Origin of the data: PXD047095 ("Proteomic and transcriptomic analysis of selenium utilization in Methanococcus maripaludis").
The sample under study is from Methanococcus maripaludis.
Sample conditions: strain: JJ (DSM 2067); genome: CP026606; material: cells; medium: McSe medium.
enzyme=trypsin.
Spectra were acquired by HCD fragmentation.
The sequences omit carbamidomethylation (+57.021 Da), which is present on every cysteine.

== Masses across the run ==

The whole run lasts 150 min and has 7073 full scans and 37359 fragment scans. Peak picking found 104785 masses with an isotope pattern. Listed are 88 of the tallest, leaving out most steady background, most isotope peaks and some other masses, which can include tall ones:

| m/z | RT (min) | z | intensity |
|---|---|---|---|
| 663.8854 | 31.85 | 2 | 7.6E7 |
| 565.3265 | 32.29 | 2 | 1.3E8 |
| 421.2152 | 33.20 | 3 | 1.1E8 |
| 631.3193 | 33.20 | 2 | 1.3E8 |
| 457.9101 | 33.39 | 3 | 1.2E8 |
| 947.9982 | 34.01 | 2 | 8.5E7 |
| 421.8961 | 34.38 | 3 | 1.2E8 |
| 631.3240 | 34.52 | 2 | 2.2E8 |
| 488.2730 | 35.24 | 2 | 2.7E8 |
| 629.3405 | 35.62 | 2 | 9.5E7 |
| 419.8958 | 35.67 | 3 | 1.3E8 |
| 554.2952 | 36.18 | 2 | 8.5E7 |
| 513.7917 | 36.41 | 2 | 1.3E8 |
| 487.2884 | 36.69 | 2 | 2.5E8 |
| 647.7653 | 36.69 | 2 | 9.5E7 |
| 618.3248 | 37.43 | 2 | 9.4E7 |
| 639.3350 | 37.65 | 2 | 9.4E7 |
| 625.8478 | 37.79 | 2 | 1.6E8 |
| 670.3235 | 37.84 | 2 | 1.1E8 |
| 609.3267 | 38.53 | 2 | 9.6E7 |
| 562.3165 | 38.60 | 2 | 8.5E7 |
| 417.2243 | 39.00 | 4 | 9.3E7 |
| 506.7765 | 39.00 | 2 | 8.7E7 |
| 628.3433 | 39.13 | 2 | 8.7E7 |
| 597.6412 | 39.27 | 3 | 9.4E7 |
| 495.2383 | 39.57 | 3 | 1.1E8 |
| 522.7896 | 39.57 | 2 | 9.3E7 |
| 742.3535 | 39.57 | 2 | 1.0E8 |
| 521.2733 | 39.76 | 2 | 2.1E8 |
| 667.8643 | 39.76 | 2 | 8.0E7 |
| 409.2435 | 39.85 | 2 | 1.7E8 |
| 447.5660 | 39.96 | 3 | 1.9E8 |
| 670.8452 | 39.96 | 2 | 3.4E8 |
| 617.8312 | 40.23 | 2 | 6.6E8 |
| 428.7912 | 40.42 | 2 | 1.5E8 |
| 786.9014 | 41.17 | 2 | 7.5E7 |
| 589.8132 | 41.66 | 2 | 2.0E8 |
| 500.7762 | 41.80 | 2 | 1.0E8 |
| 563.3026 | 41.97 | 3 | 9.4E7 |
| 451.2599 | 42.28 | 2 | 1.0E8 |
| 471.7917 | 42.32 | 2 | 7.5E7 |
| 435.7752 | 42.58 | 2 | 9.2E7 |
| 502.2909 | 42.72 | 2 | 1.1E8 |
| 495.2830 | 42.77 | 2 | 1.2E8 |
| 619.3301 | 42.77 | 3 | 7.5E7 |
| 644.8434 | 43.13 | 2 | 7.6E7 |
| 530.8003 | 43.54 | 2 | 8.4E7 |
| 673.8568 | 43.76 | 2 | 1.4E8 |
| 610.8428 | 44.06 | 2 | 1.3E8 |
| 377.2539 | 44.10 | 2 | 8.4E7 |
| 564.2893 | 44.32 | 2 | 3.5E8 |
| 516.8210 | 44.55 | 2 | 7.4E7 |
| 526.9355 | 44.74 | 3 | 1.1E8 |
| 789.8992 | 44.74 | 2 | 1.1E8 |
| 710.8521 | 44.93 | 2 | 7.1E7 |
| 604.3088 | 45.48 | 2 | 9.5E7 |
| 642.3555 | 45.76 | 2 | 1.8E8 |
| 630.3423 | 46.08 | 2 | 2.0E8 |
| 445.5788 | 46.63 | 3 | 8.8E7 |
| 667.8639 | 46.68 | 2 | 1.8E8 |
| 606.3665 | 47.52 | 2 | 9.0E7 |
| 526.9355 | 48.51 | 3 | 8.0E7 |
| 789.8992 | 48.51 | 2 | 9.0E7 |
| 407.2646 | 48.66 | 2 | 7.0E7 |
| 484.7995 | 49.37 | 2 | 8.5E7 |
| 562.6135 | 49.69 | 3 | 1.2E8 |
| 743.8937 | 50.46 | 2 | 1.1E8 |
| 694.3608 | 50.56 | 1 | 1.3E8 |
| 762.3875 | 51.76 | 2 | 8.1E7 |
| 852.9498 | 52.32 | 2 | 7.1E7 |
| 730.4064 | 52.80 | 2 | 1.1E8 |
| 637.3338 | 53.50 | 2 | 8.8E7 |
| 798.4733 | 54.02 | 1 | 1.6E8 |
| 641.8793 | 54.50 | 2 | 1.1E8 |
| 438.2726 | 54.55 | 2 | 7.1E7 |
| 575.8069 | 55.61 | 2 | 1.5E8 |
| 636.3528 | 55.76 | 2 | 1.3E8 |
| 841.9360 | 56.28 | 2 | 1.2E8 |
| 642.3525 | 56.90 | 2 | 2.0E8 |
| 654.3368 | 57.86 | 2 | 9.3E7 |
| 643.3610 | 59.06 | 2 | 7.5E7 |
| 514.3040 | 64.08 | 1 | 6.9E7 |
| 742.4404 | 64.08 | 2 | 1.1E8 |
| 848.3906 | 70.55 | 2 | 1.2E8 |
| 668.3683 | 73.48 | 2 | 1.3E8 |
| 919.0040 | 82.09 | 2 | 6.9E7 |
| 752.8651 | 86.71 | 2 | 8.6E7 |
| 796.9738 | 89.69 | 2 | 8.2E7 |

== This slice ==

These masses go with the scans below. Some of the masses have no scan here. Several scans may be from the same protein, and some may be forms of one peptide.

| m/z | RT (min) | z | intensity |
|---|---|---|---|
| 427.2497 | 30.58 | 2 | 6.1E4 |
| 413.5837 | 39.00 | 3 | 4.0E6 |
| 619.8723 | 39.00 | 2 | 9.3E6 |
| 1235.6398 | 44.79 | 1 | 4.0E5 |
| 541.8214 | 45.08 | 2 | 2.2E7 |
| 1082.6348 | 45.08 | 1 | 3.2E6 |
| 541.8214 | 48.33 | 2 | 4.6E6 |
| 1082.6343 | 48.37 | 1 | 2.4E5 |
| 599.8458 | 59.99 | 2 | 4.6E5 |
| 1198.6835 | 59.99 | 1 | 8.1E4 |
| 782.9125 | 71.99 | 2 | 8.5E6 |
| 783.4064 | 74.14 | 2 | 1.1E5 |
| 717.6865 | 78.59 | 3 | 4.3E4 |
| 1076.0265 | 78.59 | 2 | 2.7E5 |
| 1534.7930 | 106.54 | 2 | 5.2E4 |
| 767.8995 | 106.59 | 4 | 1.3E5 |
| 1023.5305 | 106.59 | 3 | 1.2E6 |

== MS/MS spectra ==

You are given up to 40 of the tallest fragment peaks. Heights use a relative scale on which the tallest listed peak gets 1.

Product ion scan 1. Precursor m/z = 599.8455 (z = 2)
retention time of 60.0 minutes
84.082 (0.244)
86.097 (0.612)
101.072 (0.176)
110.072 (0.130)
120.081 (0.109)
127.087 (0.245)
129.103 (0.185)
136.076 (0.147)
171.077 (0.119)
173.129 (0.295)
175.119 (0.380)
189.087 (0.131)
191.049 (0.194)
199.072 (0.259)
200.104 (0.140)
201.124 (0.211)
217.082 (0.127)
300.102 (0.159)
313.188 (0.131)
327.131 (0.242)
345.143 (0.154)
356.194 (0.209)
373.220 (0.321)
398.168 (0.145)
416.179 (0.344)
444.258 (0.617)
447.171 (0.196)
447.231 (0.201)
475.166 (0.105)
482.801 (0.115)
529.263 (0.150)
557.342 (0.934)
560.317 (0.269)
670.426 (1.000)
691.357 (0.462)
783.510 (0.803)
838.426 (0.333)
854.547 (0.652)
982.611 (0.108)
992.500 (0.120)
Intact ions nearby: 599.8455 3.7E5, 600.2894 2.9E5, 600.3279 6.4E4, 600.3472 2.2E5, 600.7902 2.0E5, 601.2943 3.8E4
Interpretation: N[Deamidated]TQALILAPTR, 0.99
Fragment ions:
- y6, 670.426
- y5, 557.342
- y7, 783.510
- y8, 854.547
- y4, 444.258
- L/I immonium, 86.097
- y1, 175.119
- b4, 416.179
- y3, 373.220
- b2-H2O, 199.072
- b3-H2O, 327.131
- y3-NH3, 356.194
- Q immonium, 101.072
- b3, 345.143
- b5, 529.263
- b4-H2O, 398.168
- internal QA, 200.104
- a2, 189.087
- internal QAL, 313.188
- b2, 217.082
- y9-H2O++, 482.801
- y9, 982.611

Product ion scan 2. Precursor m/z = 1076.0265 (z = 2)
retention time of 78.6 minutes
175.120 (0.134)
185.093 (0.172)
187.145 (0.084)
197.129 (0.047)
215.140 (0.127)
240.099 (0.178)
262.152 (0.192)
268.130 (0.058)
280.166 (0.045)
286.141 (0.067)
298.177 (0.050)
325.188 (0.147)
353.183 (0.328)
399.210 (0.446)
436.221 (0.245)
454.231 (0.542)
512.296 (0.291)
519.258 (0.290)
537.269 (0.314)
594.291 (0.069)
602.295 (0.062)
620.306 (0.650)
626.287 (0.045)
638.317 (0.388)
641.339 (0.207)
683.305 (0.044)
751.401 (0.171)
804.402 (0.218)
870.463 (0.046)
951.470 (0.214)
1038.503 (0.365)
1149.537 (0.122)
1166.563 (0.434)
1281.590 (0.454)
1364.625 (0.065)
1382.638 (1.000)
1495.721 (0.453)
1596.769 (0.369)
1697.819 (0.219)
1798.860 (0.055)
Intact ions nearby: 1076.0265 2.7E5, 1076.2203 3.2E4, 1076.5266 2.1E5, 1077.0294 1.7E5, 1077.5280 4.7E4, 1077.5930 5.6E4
Interpretation: [Gln->pyro-Glu]-QQLTTTLTDQSFYEIHSR, 0.99
Fragment ions:
- y11, 1382.638
- b4, 454.231
- y10, 1281.590
- y12, 1495.721
- y3, 399.210
- y9, 1166.563
- b6-H2O, 638.317
- y13, 1596.769
- y8, 1038.503
- b3, 353.183
- b5-H2O, 537.269
- y4, 512.296
- b4-H2O, 436.221
- y14, 1697.819
- y6, 804.402
- y7, 951.470
- y5, 641.339
- y2, 262.152
- b2, 240.099
- b7-H2O, 751.401
- a3, 325.188
- y1, 175.120
- internal LT, 215.140
- y9-NH3, 1149.537
- internal LT-CO, 187.145
- y11-H2O, 1364.625
- y15, 1798.860
- internal LT-H2O, 197.129
- b8, 870.463
- y11-NH3++, 683.305

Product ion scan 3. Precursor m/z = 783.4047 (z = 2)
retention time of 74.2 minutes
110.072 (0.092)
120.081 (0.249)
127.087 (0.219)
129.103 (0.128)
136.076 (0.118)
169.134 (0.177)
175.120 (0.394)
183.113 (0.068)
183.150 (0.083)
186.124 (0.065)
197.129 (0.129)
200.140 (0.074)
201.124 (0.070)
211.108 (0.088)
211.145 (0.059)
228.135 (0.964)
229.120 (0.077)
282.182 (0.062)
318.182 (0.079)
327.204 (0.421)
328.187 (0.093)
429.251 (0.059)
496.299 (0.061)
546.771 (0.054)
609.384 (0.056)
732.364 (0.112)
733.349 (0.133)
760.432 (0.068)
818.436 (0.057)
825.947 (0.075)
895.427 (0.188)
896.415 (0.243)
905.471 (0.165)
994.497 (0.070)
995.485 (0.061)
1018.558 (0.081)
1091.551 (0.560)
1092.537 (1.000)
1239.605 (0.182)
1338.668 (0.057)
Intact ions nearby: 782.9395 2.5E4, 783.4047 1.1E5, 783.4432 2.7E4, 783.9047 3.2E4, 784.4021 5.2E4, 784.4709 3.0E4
Interpretation: LNVFPVYGGQ[Deamidated]SIDR, 0.90
Fragment ions:
- y10, 1092.537
- b2, 228.135
- b3, 327.204
- y1, 175.120
- F immonium, 120.081
- y8, 896.415
- y11, 1239.605
- internal PV-CO, 169.134
- y7, 733.349
- internal PV, 197.129
- Y immonium, 136.076
- b2-NH3, 211.108
- internal ID, 229.120
- a2, 200.140
- internal SI, 201.124
- internal SI-H2O, 183.113
- y9, 995.485
- y12, 1338.668
- y10++, 546.771

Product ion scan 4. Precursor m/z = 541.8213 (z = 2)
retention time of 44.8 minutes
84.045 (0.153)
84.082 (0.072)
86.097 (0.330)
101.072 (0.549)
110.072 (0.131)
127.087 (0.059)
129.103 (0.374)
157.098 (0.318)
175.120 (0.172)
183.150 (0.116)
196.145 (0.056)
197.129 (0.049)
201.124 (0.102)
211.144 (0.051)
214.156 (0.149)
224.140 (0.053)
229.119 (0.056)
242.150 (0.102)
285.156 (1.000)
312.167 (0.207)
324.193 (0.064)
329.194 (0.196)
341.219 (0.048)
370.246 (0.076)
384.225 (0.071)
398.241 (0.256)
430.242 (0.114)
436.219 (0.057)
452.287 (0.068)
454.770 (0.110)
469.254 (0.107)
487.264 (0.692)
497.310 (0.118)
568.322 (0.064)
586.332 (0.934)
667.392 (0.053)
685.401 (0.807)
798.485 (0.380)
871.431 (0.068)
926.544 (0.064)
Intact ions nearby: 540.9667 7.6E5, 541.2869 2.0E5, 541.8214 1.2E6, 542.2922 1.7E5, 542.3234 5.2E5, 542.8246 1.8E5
Interpretation: GVQIVVGTPGR, 0.99
Fragment ions:
- b3, 285.156
- y6, 586.332
- y7, 685.401
- y5, 487.264
- Q immonium, 101.072
- y8, 798.485
- a2, 129.103
- L/I immonium, 86.097
- b2, 157.098
- b4, 398.241
- y3-NH3, 312.167
- y3, 329.194
- y1, 175.120
- Q-NH3 immonium, 84.045
- internal QI-CO, 214.156
- b5, 497.310
- y4, 430.242
- y9-H2O++, 454.770
- y5-H2O, 469.254
- internal QI, 242.150
- a4, 370.246
- y9, 926.544
- y6-H2O, 568.322
- y7-H2O, 667.392
- internal VQI, 341.219

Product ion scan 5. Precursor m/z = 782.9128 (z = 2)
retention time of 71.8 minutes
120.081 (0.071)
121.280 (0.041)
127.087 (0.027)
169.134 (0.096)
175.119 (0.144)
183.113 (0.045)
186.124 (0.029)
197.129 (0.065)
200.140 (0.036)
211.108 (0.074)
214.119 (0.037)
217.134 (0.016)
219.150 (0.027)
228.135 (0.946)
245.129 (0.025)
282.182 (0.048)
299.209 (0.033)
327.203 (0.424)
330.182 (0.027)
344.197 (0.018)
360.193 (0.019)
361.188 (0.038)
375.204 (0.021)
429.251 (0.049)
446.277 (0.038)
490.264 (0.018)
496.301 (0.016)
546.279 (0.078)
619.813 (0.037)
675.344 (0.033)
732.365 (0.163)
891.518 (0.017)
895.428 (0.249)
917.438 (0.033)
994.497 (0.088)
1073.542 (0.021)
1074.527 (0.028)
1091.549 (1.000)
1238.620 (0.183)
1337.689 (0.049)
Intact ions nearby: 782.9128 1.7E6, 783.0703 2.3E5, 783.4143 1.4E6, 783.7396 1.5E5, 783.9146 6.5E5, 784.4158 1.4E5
Against scan 3, the neutral mass is about 0.98 Da lighter. Shared peaks include that scan's b2, b3 and y1. Shifted by that mass, divided by the ion's charge: scan 3's y7 to 732.365, y8 to 895.428, y9 to 994.497, y10 to 1091.549, y10++ to 546.279.
Interpretation: LNVFPVYGGQSIDR, 0.99
Fragment ions:
- y10, 1091.549
- b2, 228.135
- b3, 327.203
- y8, 895.428
- y11, 1238.620
- y7, 732.365
- y1, 175.119
- internal PV-CO, 169.134
- y9, 994.497
- y10++, 546.279
- b2-NH3, 211.108
- F immonium, 120.081
- internal PV, 197.129
- y12, 1337.689
- internal NVF, 361.188
- internal NV, 214.119
- y11++, 619.813
- a2, 200.140
- y6, 675.344
- a3, 299.209
- internal NV-CO, 186.124
- y10-NH3, 1074.527
- internal FP, 245.129
- y10-H2O, 1073.542
- internal PVY, 360.193
- y4, 490.264
- internal VFP, 344.197
- internal FP-CO, 217.134

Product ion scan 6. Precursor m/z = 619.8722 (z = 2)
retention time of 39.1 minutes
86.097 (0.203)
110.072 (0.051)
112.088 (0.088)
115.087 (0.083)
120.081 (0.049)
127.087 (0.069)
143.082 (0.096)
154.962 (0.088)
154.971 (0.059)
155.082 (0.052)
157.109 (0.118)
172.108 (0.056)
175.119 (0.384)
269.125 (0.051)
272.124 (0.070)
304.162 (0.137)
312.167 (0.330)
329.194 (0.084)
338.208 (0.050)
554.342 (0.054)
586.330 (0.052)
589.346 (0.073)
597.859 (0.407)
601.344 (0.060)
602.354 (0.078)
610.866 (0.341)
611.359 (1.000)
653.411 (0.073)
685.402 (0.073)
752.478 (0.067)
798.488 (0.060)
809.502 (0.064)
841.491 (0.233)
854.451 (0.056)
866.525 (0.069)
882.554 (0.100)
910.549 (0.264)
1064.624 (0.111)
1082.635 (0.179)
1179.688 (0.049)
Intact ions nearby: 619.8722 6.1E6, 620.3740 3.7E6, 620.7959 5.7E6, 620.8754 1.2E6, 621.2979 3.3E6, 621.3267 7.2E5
Against scan 4, the neutral mass is about 156.10 Da heavier. The peaks in common include that scan's y1, y3, y6, y7 and y8. Moved by the same mass: that scan's b4 to 554.342 (b5 here), b5 to 653.411 (b6 here), y9 to 1082.635 (y11 here).
Interpretation: RGVQIVVGTPGR, 0.99
Fragment ions:
- precursor-NH3++, 611.359
- y1, 175.119
- precursor-H2O++, 610.866
- y3-NH3, 312.167
- b9, 910.549
- L/I immonium, 86.097
- y11, 1082.635
- y1-H2O, 157.109
- b11, 1064.624
- a9, 882.554
- R-NH3 immonium, 112.088
- y3, 329.194
- b6, 653.411
- y7, 685.402
- internal PG-CO, 127.087
- b7, 752.478
- b8, 809.502
- y8, 798.488
- b5, 554.342
- internal PG, 155.082
- y6, 586.330

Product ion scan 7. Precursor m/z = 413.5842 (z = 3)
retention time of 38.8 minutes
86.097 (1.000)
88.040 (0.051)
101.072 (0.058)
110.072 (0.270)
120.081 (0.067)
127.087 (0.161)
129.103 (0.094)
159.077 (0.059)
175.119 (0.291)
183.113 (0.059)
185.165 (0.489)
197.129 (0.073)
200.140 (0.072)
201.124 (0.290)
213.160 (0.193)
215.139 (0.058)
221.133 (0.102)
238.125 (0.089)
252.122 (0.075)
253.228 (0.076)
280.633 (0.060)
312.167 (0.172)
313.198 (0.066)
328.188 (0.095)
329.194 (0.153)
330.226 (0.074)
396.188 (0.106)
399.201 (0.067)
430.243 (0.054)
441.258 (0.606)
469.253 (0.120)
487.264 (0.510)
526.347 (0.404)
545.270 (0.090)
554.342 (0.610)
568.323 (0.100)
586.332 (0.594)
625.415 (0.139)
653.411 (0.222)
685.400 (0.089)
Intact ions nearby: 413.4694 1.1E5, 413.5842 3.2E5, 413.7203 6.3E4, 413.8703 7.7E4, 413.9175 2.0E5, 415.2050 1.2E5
The same neutral mass as scan 6, in a different charge state and at about the same time. The peaks in common include that scan's b5, b6, y1, y3, y6 and y7.
Interpretation: RGVQIVVGTPGR, 0.99
Fragment ions:
- L/I immonium, 86.097
- b5, 554.342
- b4, 441.258
- y6, 586.332
- y5, 487.264
- internal IV-CO, 185.165
- a5, 526.347
- y1, 175.119
- b6, 653.411
- internal IV, 213.160
- y3-NH3, 312.167
- y3, 329.194
- a6, 625.415
- y5-H2O, 469.253
- b4++, 221.133
- y6-H2O, 568.323
- y7, 685.400
- b3, 313.198
- internal GT, 159.077
- Q immonium, 101.072
- y4, 430.243

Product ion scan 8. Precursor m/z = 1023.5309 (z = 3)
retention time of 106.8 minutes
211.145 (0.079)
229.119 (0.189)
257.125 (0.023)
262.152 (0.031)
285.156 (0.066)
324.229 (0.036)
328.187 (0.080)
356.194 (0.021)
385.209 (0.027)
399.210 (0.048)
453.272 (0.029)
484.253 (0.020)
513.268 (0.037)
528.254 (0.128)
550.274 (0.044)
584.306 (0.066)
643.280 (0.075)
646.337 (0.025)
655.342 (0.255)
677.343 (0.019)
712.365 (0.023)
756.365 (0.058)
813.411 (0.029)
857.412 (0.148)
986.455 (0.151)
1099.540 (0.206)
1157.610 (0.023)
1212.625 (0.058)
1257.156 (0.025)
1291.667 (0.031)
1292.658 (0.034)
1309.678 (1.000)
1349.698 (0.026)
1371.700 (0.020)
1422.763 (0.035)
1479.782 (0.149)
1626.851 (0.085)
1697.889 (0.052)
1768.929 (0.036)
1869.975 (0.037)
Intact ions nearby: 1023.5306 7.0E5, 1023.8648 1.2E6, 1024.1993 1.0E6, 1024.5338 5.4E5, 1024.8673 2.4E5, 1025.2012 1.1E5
Interpretation: DIVGQAQTGTGK[Carbamyl]TAAFGIPILETIDEHSR, 0.90
Fragment ions:
- y11, 1309.678
- y11++, 655.342
- y9, 1099.540
- b2, 229.119
- y8, 986.455
- y13, 1479.782
- y7, 857.412
- y4, 528.254
- y14, 1626.851
- b3, 328.187
- internal IP, 211.145
- y5, 643.280
- internal VGQ, 285.156
- b6, 584.306
- y10, 1212.625
- y6, 756.365
- y15, 1697.889
- y3, 399.210
- y9++, 550.274
- y17, 1869.975
- b5, 513.268
- y16, 1768.929
- internal IPI, 324.229
- y12, 1422.763
- y11-NH3, 1292.658
- y11-H2O, 1291.667
- y2, 262.152
- b8, 813.411
- internal PILE, 453.272
- b4, 385.209
- y11-H2O++, 646.337
- b7, 712.365
- internal GQA, 257.125
- internal VGQA, 356.194
- b14, 1371.700
- b14-H2O++, 677.343

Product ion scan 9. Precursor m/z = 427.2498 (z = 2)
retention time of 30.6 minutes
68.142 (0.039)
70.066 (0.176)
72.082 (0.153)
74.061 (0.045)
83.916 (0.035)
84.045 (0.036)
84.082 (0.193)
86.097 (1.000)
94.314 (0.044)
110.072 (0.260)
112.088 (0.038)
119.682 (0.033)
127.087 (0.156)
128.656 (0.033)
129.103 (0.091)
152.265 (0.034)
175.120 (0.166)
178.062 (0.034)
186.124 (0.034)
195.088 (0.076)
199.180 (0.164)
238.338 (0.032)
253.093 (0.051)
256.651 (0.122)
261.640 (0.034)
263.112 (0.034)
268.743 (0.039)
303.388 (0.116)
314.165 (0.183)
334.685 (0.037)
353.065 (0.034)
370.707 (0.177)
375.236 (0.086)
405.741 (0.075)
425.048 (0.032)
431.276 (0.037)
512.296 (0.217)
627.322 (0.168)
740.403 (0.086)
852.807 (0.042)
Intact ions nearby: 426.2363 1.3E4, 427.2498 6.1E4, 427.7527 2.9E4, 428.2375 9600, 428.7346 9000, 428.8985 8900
Interpretation: ILDHISR, 0.80
Fragment ions:
- L/I immonium, 86.097
- H immonium, 110.072
- y4, 512.296
- y5++, 314.165
- y6++, 370.707
- y5, 627.322
- y1, 175.120
- a2, 199.180
- y4++, 256.651
- y3, 375.236
- y6, 740.403
- internal DH, 253.093
- R-NH3 immonium, 112.088

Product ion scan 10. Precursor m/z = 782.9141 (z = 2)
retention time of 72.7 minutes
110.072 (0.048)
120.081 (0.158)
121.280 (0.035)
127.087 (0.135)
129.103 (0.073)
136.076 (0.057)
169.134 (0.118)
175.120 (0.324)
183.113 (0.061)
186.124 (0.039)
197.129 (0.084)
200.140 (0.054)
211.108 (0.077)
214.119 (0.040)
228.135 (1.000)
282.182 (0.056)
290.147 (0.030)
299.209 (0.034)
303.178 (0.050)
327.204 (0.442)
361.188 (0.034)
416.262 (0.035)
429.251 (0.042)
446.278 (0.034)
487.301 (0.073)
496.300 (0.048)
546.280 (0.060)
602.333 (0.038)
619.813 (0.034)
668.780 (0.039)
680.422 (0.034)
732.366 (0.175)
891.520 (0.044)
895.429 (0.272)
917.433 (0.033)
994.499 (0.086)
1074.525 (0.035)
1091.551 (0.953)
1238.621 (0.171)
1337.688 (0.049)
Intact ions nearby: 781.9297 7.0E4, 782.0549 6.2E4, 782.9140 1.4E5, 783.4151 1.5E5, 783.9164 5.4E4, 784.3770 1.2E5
The same precursor as scan 5. The peaks in common include scan 5's y7, y8, y9, y10, y10++, y11, y11++ and y12.
Interpretation: LNVFPVYGGQSIDR, 0.99
Fragment ions:
- b2, 228.135
- y10, 1091.551
- b3, 327.204
- y1, 175.120
- y8, 895.429
- y7, 732.366
- y11, 1238.621
- F immonium, 120.081
- internal PV-CO, 169.134
- y9, 994.499
- internal PV, 197.129
- b2-NH3, 211.108
- y10++, 546.280
- Y immonium, 136.076
- a2, 200.140
- y12, 1337.688
- internal NV, 214.119
- internal NV-CO, 186.124
- y10-NH3, 1074.525
- a3, 299.209
- internal NVF, 361.188
- y11++, 619.813
- y2, 290.147

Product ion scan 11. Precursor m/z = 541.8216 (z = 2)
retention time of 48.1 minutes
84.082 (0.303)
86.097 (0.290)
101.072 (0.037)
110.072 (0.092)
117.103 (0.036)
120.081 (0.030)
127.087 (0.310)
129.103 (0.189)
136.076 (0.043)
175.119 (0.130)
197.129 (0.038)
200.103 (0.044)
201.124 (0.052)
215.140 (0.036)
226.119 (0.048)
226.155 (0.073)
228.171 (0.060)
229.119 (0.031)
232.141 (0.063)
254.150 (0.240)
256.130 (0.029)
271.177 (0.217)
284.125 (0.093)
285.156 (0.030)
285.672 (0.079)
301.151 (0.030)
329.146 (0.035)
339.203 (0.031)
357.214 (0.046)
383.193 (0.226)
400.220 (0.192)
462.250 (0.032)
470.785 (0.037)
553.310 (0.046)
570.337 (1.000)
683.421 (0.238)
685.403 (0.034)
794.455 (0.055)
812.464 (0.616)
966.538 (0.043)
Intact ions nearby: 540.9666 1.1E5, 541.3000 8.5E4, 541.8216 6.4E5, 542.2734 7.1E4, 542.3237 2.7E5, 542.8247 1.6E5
Same precursor as scan 4, but 3 min later. Shared peaks include scan 4's b3, y1 and y7.
Interpretation: GVQIVVGTPGR, 0.90
Fragment ions:
- L/I immonium, 86.097
- a2, 129.103
- y1, 175.119
- y2, 232.141
- Q immonium, 101.072
- y7, 685.403
- b3, 285.156

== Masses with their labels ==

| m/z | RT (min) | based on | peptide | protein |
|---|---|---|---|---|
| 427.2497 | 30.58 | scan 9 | ILDHISR (uncertain) | RNA helicase (A0A7J9SDY1), if the peptide is right |
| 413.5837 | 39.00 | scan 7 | RGVQIVVGTPGR | RNA helicase (A0A7J9SDY1) |
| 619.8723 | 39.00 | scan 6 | RGVQIVVGTPGR | RNA helicase (A0A7J9SDY1) |
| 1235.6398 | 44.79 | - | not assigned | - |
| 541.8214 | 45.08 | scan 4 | GVQIVVGTPGR | RNA helicase (A0A7J9SDY1) |
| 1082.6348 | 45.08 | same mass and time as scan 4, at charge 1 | GVQIVVGTPGR | RNA helicase (A0A7J9SDY1) |
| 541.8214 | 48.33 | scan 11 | GVQIVVGTPGR | RNA helicase (A0A7J9SDY1) |
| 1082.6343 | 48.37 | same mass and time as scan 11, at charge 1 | GVQIVVGTPGR | RNA helicase (A0A7J9SDY1) |
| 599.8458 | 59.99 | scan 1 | N[Deamidated]TQALILAPTR | RNA helicase (A0A7J9SDY1) |
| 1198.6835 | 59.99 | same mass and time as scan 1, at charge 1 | N[Deamidated]TQALILAPTR | RNA helicase (A0A7J9SDY1) |
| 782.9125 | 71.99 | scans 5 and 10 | LNVFPVYGGQSIDR | RNA helicase (A0A7J9SDY1) |
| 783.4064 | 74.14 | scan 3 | LNVFPVYGGQ[Deamidated]SIDR | RNA helicase (A0A7J9SDY1) |
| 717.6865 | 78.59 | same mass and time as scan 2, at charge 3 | [Gln->pyro-Glu]-QQLTTTLTDQSFYEIHSR | RNA helicase (A0A7J9SDY1) |
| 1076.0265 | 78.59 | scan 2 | [Gln->pyro-Glu]-QQLTTTLTDQSFYEIHSR | RNA helicase (A0A7J9SDY1) |
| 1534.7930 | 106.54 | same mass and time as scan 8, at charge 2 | DIVGQAQTGTGK[Carbamyl]TAAFGIPILETIDEHSR | RNA helicase (A0A7J9SDY1) |
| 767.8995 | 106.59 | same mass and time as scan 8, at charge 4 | DIVGQAQTGTGK[Carbamyl]TAAFGIPILETIDEHSR | RNA helicase (A0A7J9SDY1) |
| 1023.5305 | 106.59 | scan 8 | DIVGQAQTGTGK[Carbamyl]TAAFGIPILETIDEHSR | RNA helicase (A0A7J9SDY1) |

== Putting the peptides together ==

- Scans 1, 2, 3, 4, 5, 6, 7, 8, 10 and 11: 6 peptides of RNA helicase (HNP93_001436, A0A7J9SDY1). These scans cover residues 42-81, 100-113, 120-131 and 209-226 of its 538 residues. Scan 9 may belong here too.